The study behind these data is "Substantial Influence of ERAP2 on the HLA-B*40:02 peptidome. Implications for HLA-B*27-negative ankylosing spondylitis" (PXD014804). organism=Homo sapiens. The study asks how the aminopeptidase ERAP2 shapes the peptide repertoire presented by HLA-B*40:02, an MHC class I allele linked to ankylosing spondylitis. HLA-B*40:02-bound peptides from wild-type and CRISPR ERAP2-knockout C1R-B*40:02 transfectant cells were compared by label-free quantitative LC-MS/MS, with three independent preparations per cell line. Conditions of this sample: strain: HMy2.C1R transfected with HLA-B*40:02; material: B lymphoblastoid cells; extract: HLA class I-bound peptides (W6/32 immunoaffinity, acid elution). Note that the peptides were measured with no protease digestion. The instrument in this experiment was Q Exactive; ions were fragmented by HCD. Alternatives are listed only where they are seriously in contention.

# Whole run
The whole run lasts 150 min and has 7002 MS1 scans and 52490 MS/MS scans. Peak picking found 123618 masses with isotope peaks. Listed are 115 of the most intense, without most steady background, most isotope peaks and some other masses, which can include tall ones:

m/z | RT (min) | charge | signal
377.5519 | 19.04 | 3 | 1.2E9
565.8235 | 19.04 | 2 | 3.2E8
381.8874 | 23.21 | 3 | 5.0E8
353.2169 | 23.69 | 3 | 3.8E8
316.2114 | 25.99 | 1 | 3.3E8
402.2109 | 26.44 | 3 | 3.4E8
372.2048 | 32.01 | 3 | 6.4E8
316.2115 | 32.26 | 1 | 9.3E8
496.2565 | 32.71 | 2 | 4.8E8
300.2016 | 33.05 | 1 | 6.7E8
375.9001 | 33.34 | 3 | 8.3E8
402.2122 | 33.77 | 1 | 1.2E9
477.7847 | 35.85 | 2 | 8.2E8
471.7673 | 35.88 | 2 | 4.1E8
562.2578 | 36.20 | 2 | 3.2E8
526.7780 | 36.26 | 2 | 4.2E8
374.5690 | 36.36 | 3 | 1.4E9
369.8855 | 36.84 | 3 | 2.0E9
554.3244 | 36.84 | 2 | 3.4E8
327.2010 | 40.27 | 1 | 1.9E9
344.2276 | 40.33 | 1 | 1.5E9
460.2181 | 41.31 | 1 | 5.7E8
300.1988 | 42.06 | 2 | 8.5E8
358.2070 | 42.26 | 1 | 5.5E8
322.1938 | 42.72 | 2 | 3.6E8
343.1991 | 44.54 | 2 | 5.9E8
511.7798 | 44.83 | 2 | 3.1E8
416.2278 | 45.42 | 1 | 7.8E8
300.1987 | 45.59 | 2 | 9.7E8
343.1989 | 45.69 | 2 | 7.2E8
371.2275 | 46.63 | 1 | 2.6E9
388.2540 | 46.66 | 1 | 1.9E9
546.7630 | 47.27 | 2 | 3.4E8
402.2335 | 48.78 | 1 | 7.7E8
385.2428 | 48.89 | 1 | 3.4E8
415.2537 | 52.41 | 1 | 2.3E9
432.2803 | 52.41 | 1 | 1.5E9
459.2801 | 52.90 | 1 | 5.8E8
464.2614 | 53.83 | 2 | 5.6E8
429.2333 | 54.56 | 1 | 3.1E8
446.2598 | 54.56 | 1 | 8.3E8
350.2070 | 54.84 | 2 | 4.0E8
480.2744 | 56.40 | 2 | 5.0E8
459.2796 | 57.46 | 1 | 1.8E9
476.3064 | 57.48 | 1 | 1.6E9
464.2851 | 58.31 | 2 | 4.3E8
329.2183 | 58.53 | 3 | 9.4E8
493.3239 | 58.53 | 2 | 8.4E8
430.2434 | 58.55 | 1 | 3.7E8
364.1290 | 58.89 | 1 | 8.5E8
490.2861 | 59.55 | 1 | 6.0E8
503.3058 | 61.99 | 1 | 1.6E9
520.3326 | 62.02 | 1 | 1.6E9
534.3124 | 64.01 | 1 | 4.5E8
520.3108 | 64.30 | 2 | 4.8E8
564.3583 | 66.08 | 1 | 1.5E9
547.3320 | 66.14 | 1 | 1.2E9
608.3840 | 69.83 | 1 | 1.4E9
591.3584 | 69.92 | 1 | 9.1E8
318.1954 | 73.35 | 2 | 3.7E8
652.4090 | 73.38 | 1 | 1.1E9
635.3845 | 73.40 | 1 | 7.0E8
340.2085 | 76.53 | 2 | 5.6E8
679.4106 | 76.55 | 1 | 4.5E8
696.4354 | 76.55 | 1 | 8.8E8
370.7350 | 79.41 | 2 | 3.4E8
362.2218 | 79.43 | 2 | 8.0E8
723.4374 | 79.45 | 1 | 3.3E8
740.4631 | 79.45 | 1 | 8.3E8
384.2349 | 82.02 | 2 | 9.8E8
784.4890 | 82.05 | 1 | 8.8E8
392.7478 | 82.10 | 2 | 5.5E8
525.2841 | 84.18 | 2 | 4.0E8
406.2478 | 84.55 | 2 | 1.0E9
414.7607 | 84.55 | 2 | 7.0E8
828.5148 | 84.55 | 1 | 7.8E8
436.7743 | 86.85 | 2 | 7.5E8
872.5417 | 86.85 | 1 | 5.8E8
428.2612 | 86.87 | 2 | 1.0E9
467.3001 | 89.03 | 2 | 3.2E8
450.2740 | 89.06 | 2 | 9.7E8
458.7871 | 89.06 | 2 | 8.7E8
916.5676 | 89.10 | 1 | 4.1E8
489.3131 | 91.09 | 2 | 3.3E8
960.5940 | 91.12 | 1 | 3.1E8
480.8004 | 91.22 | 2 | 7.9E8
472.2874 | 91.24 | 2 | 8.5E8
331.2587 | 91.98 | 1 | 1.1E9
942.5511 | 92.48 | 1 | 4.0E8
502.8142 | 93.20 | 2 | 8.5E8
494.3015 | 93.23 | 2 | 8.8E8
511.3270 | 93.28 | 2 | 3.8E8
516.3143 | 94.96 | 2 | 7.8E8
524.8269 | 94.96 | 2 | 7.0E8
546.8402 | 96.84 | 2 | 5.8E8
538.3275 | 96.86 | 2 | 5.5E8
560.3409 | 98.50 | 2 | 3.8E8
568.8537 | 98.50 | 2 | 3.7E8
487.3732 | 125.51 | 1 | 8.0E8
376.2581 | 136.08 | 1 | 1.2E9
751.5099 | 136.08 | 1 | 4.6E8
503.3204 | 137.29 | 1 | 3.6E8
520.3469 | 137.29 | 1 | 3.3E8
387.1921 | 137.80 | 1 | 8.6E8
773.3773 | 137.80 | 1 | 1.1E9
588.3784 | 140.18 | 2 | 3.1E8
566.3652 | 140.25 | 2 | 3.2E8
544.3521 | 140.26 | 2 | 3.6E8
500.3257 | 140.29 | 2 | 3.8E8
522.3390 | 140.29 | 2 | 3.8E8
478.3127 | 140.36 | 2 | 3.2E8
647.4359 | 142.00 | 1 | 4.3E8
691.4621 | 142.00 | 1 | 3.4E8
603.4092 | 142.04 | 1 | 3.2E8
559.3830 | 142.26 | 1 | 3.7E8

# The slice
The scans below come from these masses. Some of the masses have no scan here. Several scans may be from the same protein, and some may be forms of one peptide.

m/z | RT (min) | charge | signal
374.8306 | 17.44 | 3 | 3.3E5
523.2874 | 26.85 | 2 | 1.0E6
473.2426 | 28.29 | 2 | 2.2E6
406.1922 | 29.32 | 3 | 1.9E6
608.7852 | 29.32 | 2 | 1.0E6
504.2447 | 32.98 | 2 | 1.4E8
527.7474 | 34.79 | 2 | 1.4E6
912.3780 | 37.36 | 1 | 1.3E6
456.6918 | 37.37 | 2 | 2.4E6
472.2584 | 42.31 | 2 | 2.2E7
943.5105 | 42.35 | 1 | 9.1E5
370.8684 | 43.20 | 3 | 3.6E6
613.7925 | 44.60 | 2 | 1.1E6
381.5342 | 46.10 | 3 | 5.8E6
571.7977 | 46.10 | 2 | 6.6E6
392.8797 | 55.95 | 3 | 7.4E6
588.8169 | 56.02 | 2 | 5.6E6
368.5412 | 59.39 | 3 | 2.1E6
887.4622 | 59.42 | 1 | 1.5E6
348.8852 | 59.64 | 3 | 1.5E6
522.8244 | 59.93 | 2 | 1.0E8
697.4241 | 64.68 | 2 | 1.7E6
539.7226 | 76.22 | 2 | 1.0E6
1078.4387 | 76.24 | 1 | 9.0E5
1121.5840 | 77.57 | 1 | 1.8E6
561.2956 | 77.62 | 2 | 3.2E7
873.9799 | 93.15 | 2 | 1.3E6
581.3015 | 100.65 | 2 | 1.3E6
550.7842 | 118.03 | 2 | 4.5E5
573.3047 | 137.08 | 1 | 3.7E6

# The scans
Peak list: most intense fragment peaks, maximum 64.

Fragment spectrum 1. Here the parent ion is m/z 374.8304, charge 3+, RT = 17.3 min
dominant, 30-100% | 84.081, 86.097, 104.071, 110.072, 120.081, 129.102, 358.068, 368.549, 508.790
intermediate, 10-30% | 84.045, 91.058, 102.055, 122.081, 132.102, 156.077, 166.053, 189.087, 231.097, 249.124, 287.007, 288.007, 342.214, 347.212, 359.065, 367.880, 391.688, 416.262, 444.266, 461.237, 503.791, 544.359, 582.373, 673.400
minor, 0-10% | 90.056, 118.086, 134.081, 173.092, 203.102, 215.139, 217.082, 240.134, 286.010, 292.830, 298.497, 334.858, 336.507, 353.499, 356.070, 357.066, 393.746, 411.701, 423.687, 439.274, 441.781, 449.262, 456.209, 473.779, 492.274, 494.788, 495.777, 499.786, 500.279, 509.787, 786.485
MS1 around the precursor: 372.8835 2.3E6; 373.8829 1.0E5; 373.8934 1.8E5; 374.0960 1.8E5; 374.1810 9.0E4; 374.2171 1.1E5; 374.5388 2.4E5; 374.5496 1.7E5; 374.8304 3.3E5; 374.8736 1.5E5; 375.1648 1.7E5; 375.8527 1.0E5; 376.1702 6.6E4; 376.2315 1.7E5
Suggested sequence: no confident match

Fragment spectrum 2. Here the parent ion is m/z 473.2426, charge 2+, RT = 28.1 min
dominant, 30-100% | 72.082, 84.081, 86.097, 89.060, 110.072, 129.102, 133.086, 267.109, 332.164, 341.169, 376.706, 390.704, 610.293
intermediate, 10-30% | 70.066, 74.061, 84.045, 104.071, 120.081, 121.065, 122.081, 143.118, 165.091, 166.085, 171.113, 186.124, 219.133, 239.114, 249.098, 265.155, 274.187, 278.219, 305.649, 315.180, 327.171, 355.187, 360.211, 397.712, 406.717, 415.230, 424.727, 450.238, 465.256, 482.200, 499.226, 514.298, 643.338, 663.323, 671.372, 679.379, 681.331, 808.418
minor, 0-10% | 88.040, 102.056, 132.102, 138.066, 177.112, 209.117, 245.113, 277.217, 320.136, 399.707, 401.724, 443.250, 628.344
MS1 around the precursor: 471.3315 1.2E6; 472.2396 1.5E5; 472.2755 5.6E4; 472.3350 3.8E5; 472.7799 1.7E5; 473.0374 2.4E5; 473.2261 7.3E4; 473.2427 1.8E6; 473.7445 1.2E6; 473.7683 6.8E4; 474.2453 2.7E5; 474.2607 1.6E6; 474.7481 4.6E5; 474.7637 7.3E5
Suggested sequence: HEASGKAVF (near certain)
Labelled peaks: [(166.09, "y1"), (265.16, "y2"), (679.38, "y7"), (808.42, "y8"), (267.11, "b2"), (482.20, "b5"), (610.29, "b6"), (305.65, "b6++"), (681.33, "b7"), (341.17, "b7++"), (390.70, "b8++"), (249.10, "b2-H2O"), (320.14, "b3-H2O"), (663.32, "b7-H2O"), (332.16, "b7-H2O++"), (239.11, "a2"), (143.12, "int. AV-CO"), (171.11, "int. AV"), (186.12, "int. GK"), (72.08, "Imm-V"), (84.05, "Imm-E-H2O"), (84.08, "Imm-K-NH3"), (102.06, "Imm-E"), (110.07, "Imm-H"), (120.08, "Imm-F")]

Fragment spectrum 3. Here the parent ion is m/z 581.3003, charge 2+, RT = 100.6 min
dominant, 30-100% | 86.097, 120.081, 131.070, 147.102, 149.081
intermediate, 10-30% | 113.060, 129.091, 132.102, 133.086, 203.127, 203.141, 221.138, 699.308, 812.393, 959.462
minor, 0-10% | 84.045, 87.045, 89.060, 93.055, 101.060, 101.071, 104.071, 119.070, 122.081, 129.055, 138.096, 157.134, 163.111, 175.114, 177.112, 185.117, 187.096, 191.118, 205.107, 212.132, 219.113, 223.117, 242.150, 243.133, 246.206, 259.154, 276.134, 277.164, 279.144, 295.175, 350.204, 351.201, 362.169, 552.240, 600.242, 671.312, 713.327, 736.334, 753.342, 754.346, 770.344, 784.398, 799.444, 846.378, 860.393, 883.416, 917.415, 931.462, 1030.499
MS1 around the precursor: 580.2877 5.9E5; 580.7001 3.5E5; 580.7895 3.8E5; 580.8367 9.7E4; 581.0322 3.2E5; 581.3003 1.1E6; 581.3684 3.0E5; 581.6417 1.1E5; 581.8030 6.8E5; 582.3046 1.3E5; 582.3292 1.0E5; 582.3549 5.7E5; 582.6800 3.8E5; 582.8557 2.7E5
Suggested sequence: VEHDAFIFAL (near certain)
Labelled peaks: [(132.10, "y1"), (203.14, "y2"), (350.20, "y3"), (552.24, "b5"), (699.31, "b6"), (812.39, "b7"), (959.46, "b8"), (1030.50, "b9"), (671.31, "a6"), (784.40, "a7"), (931.46, "a8"), (84.05, "Imm-E-H2O"), (86.10, "Imm-L/I"), (120.08, "Imm-F")]

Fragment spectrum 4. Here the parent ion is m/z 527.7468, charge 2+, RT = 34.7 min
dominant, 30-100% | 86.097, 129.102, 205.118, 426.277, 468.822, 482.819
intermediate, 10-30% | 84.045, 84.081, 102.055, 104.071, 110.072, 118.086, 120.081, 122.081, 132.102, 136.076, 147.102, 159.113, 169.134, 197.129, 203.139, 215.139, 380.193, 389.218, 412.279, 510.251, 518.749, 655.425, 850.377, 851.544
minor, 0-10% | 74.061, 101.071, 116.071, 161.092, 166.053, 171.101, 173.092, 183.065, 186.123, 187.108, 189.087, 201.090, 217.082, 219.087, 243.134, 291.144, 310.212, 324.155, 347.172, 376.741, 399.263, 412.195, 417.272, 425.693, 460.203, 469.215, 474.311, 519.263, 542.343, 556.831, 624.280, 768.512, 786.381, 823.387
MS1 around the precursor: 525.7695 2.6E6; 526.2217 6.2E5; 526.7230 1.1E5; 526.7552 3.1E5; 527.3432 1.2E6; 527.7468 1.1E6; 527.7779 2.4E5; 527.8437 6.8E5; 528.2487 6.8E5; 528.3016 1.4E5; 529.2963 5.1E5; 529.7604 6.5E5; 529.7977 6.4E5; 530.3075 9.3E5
Suggested sequence: IEHM(+15.99)PPESV (near certain)
Labelled peaks: [(118.09, "y1"), (205.12, "y2"), (243.13, "b2"), (380.19, "b3"), (624.28, "b5"), (850.38, "b7"), (425.69, "b7++"), (187.11, "y2-H2O"), (510.25, "y5-H2O"), (786.38, "b7-CH4SO"), (460.20, "b8-H2O++"), (215.14, "a2"), (324.16, "int. PPE"), (84.05, "Imm-E-H2O"), (86.10, "Imm-L/I"), (102.06, "Imm-E"), (110.07, "Imm-H")]

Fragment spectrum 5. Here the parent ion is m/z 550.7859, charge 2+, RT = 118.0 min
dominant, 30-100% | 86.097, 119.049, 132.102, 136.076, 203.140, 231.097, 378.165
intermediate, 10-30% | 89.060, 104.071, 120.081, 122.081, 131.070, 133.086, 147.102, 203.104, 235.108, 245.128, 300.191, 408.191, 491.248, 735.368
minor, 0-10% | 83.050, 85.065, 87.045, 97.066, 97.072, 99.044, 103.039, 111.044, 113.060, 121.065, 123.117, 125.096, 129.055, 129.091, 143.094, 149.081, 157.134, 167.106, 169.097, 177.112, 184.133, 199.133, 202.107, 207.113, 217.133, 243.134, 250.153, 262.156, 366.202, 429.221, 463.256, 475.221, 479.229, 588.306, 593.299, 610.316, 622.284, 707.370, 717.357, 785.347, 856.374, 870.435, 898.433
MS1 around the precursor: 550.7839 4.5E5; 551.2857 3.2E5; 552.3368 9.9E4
Suggested sequence: TEFLPFYAL (near certain)
Labelled peaks: [(132.10, "y1"), (203.14, "y2"), (366.20, "y3"), (610.32, "y5"), (231.10, "b2"), (378.17, "b3"), (491.25, "b4"), (588.31, "b5"), (735.37, "b6"), (898.43, "b7"), (717.36, "b6-H2O"), (203.10, "a2"), (463.26, "a4"), (707.37, "a6"), (870.44, "a7"), (207.11, "int. YA-CO"), (217.13, "int. PF-CO"), (235.11, "int. YA"), (245.13, "int. PF"), (408.19, "int. PFY"), (479.23, "int. PFYA"), (86.10, "Imm-L/I"), (120.08, "Imm-F"), (136.08, "Imm-Y")]

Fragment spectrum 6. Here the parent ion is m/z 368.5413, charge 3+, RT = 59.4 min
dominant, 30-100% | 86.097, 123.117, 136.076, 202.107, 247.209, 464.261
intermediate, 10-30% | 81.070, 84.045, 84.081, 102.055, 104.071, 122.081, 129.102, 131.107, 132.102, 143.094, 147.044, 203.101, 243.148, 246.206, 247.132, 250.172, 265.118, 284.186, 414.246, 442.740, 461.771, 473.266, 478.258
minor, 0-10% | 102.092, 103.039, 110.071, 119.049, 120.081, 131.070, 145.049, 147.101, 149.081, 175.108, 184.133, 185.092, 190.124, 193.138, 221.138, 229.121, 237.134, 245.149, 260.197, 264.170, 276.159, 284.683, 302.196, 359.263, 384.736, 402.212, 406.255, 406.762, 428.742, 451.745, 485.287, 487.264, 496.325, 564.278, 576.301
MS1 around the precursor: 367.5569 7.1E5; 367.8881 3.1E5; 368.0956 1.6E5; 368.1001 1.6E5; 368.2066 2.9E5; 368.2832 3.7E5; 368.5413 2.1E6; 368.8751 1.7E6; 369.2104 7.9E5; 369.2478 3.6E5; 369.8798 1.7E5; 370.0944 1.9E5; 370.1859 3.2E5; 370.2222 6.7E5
Suggested sequence: YETTLHVKL (near certain)
Labelled peaks: [(132.10, "y1"), (260.20, "y2"), (359.26, "y3"), (496.33, "y4"), (406.26, "y7++"), (461.77, "y8-H2O++"), (265.12, "a2"), (84.05, "Imm-E-H2O"), (84.08, "Imm-K-NH3"), (86.10, "Imm-L/I"), (102.06, "Imm-E"), (110.07, "Imm-H"), (136.08, "Imm-Y")]

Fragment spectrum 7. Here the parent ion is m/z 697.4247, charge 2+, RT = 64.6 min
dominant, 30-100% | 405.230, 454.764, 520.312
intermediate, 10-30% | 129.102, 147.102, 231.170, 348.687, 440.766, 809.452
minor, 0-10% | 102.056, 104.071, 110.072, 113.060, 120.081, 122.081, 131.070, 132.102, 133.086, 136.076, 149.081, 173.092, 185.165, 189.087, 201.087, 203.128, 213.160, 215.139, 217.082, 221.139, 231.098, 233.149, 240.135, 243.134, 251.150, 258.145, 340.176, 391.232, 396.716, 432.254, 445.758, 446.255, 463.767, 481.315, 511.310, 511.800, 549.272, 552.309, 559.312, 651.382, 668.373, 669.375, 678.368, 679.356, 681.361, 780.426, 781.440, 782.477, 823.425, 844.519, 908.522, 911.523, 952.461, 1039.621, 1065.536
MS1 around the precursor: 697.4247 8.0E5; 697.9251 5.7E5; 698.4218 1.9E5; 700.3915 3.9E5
Suggested sequence: unassigned

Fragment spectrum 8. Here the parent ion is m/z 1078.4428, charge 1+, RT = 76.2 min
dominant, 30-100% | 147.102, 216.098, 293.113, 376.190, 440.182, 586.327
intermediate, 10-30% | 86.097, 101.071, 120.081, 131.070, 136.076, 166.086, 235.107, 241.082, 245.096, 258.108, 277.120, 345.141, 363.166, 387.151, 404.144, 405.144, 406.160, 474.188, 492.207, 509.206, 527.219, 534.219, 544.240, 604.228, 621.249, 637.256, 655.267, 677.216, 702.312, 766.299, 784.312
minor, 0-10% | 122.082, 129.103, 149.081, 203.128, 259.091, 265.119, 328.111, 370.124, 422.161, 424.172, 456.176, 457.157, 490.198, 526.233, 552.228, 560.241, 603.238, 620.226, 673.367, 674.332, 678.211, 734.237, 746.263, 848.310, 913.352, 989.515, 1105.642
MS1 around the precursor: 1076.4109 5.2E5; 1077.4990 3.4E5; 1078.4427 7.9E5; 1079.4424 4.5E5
Suggested sequence: YEFSQEEF (very likely)
Labelled peaks: [(166.09, "y1"), (424.17, "y3"), (552.23, "y4"), (293.11, "b2"), (440.18, "b3"), (527.22, "b4"), (655.27, "b5"), (784.31, "b6"), (913.35, "b7"), (277.12, "y2-H2O"), (406.16, "y3-H2O"), (534.22, "y4-H2O"), (621.25, "y5-H2O"), (509.21, "b4-H2O"), (637.26, "b5-H2O"), (766.30, "b6-H2O"), (265.12, "a2"), (345.14, "int. SQE"), (363.17, "int. FSQ"), (387.15, "int. QEE"), (492.21, "int. EFSQ"), (101.07, "Imm-Q"), (120.08, "Imm-F"), (136.08, "Imm-Y")]

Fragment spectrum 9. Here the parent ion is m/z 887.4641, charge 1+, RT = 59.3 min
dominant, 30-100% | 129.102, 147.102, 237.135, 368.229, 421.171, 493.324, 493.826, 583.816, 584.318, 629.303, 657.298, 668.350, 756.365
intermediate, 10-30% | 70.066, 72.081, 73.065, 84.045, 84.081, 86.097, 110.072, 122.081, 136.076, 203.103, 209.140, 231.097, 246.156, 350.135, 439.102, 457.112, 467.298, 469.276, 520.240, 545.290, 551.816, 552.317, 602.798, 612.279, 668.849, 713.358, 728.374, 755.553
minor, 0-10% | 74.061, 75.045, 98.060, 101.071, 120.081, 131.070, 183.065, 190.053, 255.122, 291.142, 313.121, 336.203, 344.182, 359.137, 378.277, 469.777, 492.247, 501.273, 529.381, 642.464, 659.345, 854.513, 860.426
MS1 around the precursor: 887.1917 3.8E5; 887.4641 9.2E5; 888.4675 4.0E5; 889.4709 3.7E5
Suggested sequence: GEYAVHVL (likely); GEYAVHVI (long shot)
Leucine and isoleucine cannot be told apart here.
Labelled peaks for the leading candidate: [(368.23, "y3"), (467.30, "y4"), (350.14, "b3"), (421.17, "b4"), (520.24, "b5"), (657.30, "b6"), (756.37, "b7"), (492.25, "a5"), (629.30, "a6"), (728.37, "a7"), (336.20, "int. VHV"), (72.08, "Imm-V"), (84.05, "Imm-E-H2O"), (86.10, "Imm-L/I"), (110.07, "Imm-H"), (136.08, "Imm-Y")]

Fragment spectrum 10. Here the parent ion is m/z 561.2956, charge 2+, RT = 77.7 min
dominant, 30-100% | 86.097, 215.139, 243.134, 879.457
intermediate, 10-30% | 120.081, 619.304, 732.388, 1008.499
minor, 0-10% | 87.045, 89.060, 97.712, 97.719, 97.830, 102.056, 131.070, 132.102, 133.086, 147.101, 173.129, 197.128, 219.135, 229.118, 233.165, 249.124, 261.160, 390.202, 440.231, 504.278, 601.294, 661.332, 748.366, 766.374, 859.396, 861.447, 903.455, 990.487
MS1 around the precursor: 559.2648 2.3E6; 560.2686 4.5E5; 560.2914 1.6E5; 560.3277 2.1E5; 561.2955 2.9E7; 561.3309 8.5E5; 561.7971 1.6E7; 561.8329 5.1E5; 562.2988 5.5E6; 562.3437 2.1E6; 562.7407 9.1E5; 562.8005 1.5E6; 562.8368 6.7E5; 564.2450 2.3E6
Suggested sequence: LEFLDRESI (near certain)
Labelled peaks: [(132.10, "y1"), (219.14, "y2"), (504.28, "y4"), (619.30, "y5"), (732.39, "y6"), (879.46, "y7"), (440.23, "y7++"), (1008.50, "y8"), (243.13, "b2"), (390.20, "b3"), (903.46, "b7"), (990.49, "b8"), (601.29, "y5-H2O"), (861.45, "y7-H2O"), (215.14, "a2"), (229.12, "int. LD"), (233.17, "int. FL-CO"), (261.16, "int. FL"), (86.10, "Imm-L/I"), (102.06, "Imm-E"), (120.08, "Imm-F")]

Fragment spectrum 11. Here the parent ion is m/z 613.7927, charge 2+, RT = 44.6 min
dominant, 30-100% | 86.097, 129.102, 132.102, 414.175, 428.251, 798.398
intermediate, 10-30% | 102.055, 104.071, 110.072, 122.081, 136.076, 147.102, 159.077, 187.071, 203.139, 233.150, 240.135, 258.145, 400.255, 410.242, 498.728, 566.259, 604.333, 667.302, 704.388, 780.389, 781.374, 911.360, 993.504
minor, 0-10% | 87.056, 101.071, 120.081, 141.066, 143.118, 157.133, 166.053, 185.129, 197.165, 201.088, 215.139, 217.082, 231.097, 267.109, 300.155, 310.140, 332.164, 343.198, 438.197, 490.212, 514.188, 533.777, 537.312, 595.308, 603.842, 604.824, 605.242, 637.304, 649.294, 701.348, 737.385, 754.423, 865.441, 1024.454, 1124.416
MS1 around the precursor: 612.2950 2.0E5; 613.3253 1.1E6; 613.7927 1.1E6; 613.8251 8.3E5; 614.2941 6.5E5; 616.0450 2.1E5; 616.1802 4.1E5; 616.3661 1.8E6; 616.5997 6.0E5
Suggested sequence: GENSANSHNIAL (very likely)
Labelled peaks: [(132.10, "y1"), (203.14, "y2"), (187.07, "b2"), (911.36, "b9"), (1024.45, "b10"), (185.13, "y2-H2O"), (159.08, "a2"), (86.10, "Imm-L/I"), (87.06, "Imm-N"), (102.06, "Imm-E"), (110.07, "Imm-H")]

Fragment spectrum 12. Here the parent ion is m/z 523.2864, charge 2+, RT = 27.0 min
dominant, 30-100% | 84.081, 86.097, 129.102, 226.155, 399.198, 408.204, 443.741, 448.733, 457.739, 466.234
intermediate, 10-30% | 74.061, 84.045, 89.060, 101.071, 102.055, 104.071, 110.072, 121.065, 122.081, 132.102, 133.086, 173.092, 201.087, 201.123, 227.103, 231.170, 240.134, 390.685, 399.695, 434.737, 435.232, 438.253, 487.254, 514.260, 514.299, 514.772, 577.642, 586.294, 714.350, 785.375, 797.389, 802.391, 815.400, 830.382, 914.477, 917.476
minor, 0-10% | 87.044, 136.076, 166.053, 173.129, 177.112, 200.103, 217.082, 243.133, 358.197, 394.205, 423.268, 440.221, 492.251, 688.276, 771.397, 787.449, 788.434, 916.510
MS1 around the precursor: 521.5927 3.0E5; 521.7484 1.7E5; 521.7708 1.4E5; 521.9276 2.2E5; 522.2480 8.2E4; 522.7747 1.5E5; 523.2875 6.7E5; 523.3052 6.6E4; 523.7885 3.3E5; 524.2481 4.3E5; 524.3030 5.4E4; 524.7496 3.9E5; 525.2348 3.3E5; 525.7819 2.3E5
Suggested sequence: KERGDQTVL (near certain)
Labelled peaks: [(132.10, "y1"), (231.17, "y2"), (788.43, "y7"), (917.48, "y8"), (586.29, "b5"), (714.35, "b6"), (815.40, "b7"), (408.20, "b7++"), (914.48, "b8"), (457.74, "b8++"), (771.40, "y7-NH3"), (240.13, "b2-H2O"), (797.39, "b7-H2O"), (399.20, "b7-H2O++"), (399.70, "b7-NH3++"), (448.73, "b8-H2O++"), (514.77, "precursor-NH3++"), (74.06, "Imm-T"), (84.05, "Imm-E-H2O"), (84.08, "Imm-K-NH3"), (86.10, "Imm-L/I"), (101.07, "Imm-Q"), (102.06, "Imm-E")]

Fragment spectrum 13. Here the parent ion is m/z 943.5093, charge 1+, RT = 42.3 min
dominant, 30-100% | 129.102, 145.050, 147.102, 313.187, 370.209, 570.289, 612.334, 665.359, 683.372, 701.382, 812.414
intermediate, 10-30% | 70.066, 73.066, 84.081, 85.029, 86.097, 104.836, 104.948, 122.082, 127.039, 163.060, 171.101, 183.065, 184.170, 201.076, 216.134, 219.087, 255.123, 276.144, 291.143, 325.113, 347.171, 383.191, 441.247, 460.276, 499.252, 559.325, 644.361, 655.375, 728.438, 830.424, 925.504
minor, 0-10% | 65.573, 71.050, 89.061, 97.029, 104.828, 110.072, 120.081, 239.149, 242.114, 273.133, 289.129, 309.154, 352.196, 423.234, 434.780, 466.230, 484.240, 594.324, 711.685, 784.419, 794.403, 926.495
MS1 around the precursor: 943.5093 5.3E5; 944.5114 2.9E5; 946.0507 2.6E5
Suggested sequence: IEGPSKAEI (near certain)
Labelled peaks: [(460.28, "y4"), (644.36, "y6"), (701.38, "y7"), (830.42, "y8"), (484.24, "b5"), (612.33, "b6"), (683.37, "b7"), (812.41, "b8"), (466.23, "b5-H2O"), (594.32, "b6-H2O"), (665.36, "b7-H2O"), (794.40, "b8-H2O"), (655.38, "a7"), (784.42, "a8"), (925.50, "precursor-H2O"), (216.13, "int. SK"), (242.11, "int. GPS"), (313.19, "int. PSK"), (370.21, "int. GPSK"), (70.07, "Imm-P"), (84.08, "Imm-K-NH3"), (86.10, "Imm-L/I")]

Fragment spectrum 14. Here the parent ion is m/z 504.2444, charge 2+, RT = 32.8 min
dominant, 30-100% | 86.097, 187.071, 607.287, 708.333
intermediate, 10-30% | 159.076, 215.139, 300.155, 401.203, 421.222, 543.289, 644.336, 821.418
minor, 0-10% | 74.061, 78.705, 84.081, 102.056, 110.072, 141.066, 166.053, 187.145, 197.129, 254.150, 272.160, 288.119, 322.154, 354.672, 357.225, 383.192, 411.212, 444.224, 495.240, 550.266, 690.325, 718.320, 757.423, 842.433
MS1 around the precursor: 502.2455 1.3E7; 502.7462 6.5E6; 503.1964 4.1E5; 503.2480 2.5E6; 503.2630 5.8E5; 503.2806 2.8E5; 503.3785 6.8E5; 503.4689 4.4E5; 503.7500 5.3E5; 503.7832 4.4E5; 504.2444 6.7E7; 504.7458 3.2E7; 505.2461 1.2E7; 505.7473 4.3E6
Suggested sequence: GEITGEVRM(+15.99) (likely); GELTGEVRM(+15.99) (long shot)
Leucine and isoleucine cannot be told apart here.
Labelled peaks for the leading candidate: [(166.05, "y1"), (322.15, "y2"), (421.22, "y3"), (550.27, "y4"), (607.29, "y5"), (708.33, "y6"), (354.67, "y6++"), (821.42, "y7"), (411.21, "y7++"), (187.07, "b2"), (300.16, "b3"), (401.20, "b4"), (842.43, "b8"), (357.23, "y3-CH4SO"), (543.29, "y5-CH4SO"), (644.34, "y6-CH4SO"), (690.33, "y6-H2O"), (757.42, "y7-CH4SO"), (383.19, "b4-H2O"), (159.08, "a2"), (272.16, "a3"), (495.24, "precursor-H2O++"), (187.15, "int. IT-CO"), (197.13, "int. IT-H2O"), (215.14, "int. IT"), (288.12, "int. TGE"), (74.06, "Imm-T"), (86.10, "Imm-L/I"), (102.06, "Imm-E")]

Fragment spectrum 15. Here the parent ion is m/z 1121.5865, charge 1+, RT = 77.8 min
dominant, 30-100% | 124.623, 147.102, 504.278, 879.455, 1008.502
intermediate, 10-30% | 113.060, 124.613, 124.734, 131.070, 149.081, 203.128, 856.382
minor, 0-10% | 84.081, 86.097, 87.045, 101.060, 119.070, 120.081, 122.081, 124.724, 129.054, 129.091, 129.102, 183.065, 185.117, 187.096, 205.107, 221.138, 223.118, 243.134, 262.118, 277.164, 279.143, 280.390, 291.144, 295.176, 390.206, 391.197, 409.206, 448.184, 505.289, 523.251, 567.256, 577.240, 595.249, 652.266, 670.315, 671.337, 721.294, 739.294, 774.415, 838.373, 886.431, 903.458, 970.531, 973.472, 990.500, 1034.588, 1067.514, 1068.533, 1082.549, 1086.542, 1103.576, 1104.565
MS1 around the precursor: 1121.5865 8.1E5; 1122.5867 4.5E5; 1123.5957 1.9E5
The same neutral mass as scan 10, in a different charge state and at about the same time. The peaks in common include scan 10's b2, b3, b7, b8, y4, y7 and y8.
Suggested sequence: LEFLDRESI (near certain)
Labelled peaks: [(504.28, "y4"), (879.46, "y7"), (1008.50, "y8"), (243.13, "b2"), (390.21, "b3"), (774.42, "b6"), (903.46, "b7"), (990.50, "b8"), (886.43, "b7-NH3"), (973.47, "b8-NH3"), (1103.58, "precursor-H2O"), (1104.57, "precursor-NH3"), (86.10, "Imm-L/I"), (120.08, "Imm-F")]

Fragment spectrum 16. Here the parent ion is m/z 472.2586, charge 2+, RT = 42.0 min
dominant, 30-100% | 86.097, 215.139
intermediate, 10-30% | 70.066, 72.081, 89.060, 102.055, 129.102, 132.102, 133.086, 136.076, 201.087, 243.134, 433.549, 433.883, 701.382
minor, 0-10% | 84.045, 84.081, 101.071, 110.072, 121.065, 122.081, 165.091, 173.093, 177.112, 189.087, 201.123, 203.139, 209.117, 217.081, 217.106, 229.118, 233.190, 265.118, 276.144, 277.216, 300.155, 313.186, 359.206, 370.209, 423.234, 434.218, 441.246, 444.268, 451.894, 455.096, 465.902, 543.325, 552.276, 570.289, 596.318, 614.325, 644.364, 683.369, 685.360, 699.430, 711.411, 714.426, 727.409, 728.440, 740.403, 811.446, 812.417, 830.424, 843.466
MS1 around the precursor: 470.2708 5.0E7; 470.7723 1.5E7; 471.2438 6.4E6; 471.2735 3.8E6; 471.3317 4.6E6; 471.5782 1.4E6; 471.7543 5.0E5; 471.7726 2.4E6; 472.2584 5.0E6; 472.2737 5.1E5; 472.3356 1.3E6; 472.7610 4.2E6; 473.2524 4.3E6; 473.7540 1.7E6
The same neutral mass as scan 13, at another charge and at about the same time. Recurring here: that scan's b7, b8, y6, y7 and y8.
Suggested sequence: IEGPSKAEI (near certain)
Labelled peaks: [(132.10, "y1"), (644.36, "y6"), (701.38, "y7"), (830.42, "y8"), (243.13, "b2"), (300.16, "b3"), (683.37, "b7"), (812.42, "b8"), (215.14, "a2"), (173.09, "int. AE-CO"), (201.09, "int. AE"), (313.19, "int. PSK"), (370.21, "int. GPSK"), (70.07, "Imm-P"), (84.05, "Imm-E-H2O"), (84.08, "Imm-K-NH3"), (86.10, "Imm-L/I"), (102.06, "Imm-E")]

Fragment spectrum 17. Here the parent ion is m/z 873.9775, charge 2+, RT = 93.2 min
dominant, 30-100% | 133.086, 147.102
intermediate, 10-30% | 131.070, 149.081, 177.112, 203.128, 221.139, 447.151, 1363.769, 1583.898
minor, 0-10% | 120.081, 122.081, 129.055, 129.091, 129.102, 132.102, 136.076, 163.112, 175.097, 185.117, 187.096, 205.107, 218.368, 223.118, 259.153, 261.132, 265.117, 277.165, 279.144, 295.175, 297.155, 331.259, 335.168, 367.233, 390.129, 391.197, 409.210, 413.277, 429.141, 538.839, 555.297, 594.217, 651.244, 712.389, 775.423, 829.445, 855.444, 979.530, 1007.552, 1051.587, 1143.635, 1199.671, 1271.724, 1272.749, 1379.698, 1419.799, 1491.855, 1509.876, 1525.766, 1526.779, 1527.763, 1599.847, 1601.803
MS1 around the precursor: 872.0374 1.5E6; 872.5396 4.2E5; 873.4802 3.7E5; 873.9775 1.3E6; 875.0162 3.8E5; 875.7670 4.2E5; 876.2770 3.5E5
Suggested sequence: unassigned

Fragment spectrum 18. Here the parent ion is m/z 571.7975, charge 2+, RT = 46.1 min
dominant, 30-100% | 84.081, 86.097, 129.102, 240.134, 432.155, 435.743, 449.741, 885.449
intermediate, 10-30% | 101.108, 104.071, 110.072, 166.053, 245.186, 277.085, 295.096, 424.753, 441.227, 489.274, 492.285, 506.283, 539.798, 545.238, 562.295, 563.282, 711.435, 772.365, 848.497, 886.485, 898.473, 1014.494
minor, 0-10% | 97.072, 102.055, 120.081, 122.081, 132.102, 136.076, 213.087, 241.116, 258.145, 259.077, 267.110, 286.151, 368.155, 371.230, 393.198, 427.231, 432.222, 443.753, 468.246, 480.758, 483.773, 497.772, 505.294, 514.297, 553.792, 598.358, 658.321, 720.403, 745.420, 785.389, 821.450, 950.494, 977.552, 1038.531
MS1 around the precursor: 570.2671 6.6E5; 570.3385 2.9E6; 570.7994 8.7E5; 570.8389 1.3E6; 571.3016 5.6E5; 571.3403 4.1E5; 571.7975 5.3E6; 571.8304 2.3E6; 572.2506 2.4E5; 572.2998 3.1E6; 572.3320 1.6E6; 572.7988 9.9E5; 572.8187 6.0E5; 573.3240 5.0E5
Suggested sequence: KELNILHEM(+15.99) (near certain)
Labelled peaks: [(166.05, "y1"), (295.10, "y2"), (432.16, "y3"), (545.24, "y4"), (658.32, "y5"), (772.37, "y6"), (885.45, "y7"), (1014.49, "y8"), (258.15, "b2"), (371.23, "b3"), (598.36, "b5"), (711.44, "b6"), (848.50, "b7"), (424.75, "b7++"), (489.27, "b8++"), (277.09, "y2-H2O"), (368.16, "y3-CH4SO"), (821.45, "y7-CH4SO"), (950.49, "y8-CH4SO"), (240.13, "b2-H2O"), (241.12, "b2-NH3"), (468.25, "b4-NH3"), (480.76, "b8-NH3++"), (101.11, "a1"), (539.80, "precursor-CH4SO++"), (563.28, "precursor-NH3++"), (84.08, "Imm-K-NH3"), (86.10, "Imm-L/I"), (102.06, "Imm-E"), (110.07, "Imm-H")]

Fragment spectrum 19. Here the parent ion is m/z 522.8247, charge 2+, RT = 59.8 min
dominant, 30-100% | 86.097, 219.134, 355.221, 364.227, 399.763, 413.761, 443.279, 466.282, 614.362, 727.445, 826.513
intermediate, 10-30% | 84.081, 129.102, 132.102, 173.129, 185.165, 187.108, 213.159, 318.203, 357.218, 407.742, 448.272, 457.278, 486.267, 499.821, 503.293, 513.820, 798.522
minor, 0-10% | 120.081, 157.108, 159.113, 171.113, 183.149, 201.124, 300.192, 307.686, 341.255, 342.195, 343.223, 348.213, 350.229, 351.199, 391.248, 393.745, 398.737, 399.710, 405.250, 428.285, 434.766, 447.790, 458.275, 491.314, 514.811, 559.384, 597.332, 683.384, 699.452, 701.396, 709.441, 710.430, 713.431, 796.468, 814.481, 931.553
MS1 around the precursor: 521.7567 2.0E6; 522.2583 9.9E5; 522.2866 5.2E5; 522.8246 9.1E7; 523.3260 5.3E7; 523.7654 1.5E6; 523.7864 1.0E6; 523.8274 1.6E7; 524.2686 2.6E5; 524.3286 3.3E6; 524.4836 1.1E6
Suggested sequence: RESIKLVSI (near certain)
Labelled peaks: [(132.10, "y1"), (219.13, "y2"), (318.20, "y3"), (559.38, "y5"), (486.27, "b4"), (614.36, "b5"), (307.69, "b5++"), (727.45, "b6"), (364.23, "b6++"), (826.51, "b7"), (413.76, "b7++"), (457.28, "b8++"), (201.12, "y2-H2O"), (300.19, "y3-H2O"), (597.33, "b5-NH3"), (709.44, "b6-H2O"), (355.22, "b6-H2O++"), (405.25, "b7-NH3++"), (448.27, "b8-H2O++"), (458.28, "a4"), (699.45, "a6"), (798.52, "a7"), (513.82, "precursor-H2O++"), (159.11, "int. VS-CO"), (185.17, "int. LV-CO"), (187.11, "int. VS"), (213.16, "int. LV"), (341.26, "int. KLV"), (428.29, "int. KLVS"), (84.08, "Imm-K-NH3"), (86.10, "Imm-L/I")]

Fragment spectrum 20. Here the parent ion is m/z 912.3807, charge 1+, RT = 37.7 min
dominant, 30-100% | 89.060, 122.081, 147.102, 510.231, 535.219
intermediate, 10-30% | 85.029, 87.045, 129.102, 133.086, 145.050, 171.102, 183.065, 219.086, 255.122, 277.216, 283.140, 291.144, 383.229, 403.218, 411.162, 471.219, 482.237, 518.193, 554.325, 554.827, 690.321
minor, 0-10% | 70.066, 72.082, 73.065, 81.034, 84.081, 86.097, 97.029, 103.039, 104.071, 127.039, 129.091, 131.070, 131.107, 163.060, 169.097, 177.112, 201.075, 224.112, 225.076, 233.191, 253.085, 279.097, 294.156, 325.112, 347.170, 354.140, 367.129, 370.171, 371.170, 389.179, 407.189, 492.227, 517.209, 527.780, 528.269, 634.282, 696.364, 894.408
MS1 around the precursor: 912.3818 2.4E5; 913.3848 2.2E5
Suggested sequence: YDVPANSM(+15.99) (near certain)
Labelled peaks: [(253.09, "y2"), (367.13, "y3"), (535.22, "y5"), (634.28, "y6"), (279.10, "b2"), (471.22, "y5-CH4SO"), (517.21, "y5-H2O"), (518.19, "y5-NH3"), (70.07, "Imm-P"), (72.08, "Imm-V")]

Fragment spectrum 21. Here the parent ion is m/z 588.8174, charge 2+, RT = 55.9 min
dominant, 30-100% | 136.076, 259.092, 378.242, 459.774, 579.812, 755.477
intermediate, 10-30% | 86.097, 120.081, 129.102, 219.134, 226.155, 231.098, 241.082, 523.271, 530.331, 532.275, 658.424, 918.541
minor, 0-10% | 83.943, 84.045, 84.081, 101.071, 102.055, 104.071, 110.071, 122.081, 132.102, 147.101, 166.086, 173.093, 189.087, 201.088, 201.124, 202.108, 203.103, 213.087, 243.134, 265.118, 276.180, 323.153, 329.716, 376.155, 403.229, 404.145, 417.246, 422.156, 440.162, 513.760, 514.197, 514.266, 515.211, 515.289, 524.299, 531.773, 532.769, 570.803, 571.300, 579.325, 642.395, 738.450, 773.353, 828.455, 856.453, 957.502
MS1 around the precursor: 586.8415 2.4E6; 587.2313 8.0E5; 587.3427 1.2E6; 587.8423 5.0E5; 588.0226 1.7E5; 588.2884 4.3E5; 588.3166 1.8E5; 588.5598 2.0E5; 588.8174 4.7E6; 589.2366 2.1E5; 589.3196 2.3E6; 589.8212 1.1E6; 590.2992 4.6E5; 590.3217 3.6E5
Suggested sequence: EEYPKLREL (near certain)
Labelled peaks: [(132.10, "y1"), (417.25, "y3"), (530.33, "y4"), (658.42, "y5"), (329.72, "y5++"), (755.48, "y6"), (378.24, "y6++"), (918.54, "y7"), (459.77, "y7++"), (524.30, "y8++"), (259.09, "b2"), (422.16, "b3"), (523.27, "b8++"), (243.13, "y2-H2O"), (738.45, "y6-NH3"), (515.29, "y8-H2O++"), (241.08, "b2-H2O"), (404.15, "b3-H2O"), (514.27, "b8-H2O++"), (102.06, "a1"), (231.10, "a2"), (579.81, "precursor-H2O++"), (226.16, "int. PK"), (84.05, "Imm-E-H2O"), (84.08, "Imm-K-NH3"), (86.10, "Imm-L/I"), (136.08, "Imm-Y")]

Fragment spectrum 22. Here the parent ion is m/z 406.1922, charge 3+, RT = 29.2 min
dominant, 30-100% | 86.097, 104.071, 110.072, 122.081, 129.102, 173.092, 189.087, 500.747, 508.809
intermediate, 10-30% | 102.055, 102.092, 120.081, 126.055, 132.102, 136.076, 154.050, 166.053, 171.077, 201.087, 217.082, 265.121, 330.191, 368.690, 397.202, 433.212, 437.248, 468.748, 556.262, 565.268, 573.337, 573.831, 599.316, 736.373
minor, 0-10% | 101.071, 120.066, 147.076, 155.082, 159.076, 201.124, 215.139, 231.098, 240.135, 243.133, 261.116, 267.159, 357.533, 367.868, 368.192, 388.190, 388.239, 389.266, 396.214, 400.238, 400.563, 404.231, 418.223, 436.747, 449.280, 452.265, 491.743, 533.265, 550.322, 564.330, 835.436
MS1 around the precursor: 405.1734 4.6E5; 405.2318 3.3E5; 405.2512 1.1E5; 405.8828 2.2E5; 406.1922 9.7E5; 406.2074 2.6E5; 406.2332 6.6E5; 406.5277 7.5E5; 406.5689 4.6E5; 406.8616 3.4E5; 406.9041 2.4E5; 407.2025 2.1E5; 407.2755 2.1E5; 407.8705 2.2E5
Suggested sequence: SEAREIEHVM(+15.99) (very likely)
Labelled peaks: [(166.05, "y1"), (265.12, "y2"), (500.75, "y8++"), (565.27, "y9++"), (217.08, "b2"), (201.12, "y2-CH4SO"), (468.75, "y8-CH4SO++"), (491.74, "y8-H2O++"), (556.26, "y9-H2O++"), (189.09, "a2"), (86.10, "Imm-L/I"), (102.06, "Imm-E"), (110.07, "Imm-H")]

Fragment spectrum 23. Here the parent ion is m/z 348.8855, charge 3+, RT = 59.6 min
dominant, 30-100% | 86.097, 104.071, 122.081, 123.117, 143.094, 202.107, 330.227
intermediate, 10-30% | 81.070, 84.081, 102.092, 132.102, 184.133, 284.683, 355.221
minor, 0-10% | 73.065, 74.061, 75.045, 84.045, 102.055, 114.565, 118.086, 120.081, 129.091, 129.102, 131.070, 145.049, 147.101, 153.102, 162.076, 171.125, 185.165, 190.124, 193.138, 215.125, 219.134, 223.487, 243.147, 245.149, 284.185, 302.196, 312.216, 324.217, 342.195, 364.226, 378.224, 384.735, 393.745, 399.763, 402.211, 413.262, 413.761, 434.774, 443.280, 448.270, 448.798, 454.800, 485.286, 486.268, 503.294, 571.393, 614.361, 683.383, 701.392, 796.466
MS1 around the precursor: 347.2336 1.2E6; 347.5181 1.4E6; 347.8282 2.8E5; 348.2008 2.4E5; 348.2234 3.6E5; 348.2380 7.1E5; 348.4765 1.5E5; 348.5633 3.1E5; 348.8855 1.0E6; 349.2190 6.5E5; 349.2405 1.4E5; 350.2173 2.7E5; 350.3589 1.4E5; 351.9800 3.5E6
The same neutral mass as scan 19, at another charge and at about the same time. Recurring here: scan 19's b4, b5, b6++, b7++, y1 and y2.
Suggested sequence: RESIKLVSI (near certain)
Labelled peaks: [(132.10, "y1"), (219.13, "y2"), (486.27, "b4"), (614.36, "b5"), (364.23, "b6++"), (413.76, "b7++"), (355.22, "b6-H2O++"), (448.27, "b8-H2O++"), (84.05, "Imm-E-H2O"), (84.08, "Imm-K-NH3"), (86.10, "Imm-L/I"), (102.06, "Imm-E")]

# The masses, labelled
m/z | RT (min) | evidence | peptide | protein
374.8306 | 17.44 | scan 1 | unlabelled | -
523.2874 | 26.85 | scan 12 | KERGDQTVL | RBPJ
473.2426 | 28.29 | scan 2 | HEASGKAVF | ASL
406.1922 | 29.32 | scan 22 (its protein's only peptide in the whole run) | SEAREIEHVM(+15.99) | MRPS34 (rests on one peptide)
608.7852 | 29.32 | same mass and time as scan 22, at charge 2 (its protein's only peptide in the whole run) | SEAREIEHVM(+15.99) | MRPS34 (rests on one peptide)
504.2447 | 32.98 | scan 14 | GEITGEVRM(+15.99) (I or L uncertain) | FLNA (or a close relative)
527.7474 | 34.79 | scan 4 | IEHM(+15.99)PPESV | CSE1L
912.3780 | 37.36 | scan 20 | YDVPANSM(+15.99) | BUB3
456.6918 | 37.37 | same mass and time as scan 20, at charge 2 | YDVPANSM(+15.99) | BUB3
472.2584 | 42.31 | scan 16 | IEGPSKAEI | FLNA (or a close relative)
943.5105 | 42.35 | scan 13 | IEGPSKAEI | FLNA (or a close relative)
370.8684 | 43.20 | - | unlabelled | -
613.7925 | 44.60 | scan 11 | GENSANSHNIAL | NUP160
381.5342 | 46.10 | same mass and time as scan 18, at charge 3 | KELNILHEM(+15.99) | ITGA4
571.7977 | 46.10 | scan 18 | KELNILHEM(+15.99) | ITGA4
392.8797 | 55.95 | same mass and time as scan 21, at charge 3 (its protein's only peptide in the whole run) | EEYPKLREL | METTL14 (rests on one peptide)
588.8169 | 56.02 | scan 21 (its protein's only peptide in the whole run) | EEYPKLREL | METTL14 (rests on one peptide)
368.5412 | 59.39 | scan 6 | YETTLHVKL | ITGA4
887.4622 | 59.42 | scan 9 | GEYAVHVL (I or L uncertain) | FLNA (or a close relative)
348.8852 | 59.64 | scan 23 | RESIKLVSI | FLNA (or a close relative)
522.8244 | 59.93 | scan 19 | RESIKLVSI | FLNA (or a close relative)
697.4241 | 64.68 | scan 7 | unlabelled | -
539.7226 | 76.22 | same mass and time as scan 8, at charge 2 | YEFSQEEF | NUP160
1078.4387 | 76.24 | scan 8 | YEFSQEEF | NUP160
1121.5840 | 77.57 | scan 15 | LEFLDRESI | FLNA (or a close relative)
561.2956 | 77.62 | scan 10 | LEFLDRESI | FLNA (or a close relative)
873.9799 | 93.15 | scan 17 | unlabelled | -
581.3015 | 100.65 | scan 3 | VEHDAFIFAL | NUP160
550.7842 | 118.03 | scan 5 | TEFLPFYAL | ARMC9
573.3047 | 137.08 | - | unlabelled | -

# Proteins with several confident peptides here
- Scans 3, 8 and 11: 3 peptides of Nuclear pore complex protein Nup160 (NUP160, Q12769). These scans cover residues 293-302, 513-520 and 1397-1408 of its 1436 residues.
- Scans 6 and 18: 2 peptides of Integrin alpha-4 (ITGA4, P13612). These scans cover residues 289-297 and 671-679 of its 1032 residues.
- Scans 9, 10, 13, 14, 15, 16, 19 and 23: 5 peptides of Filamin-A (FLNA, P21333). These scans cover residues 111-124, 641-648, 1802-1810 and 1902-1910 of its 2647 residues. Each could also come from a close relative.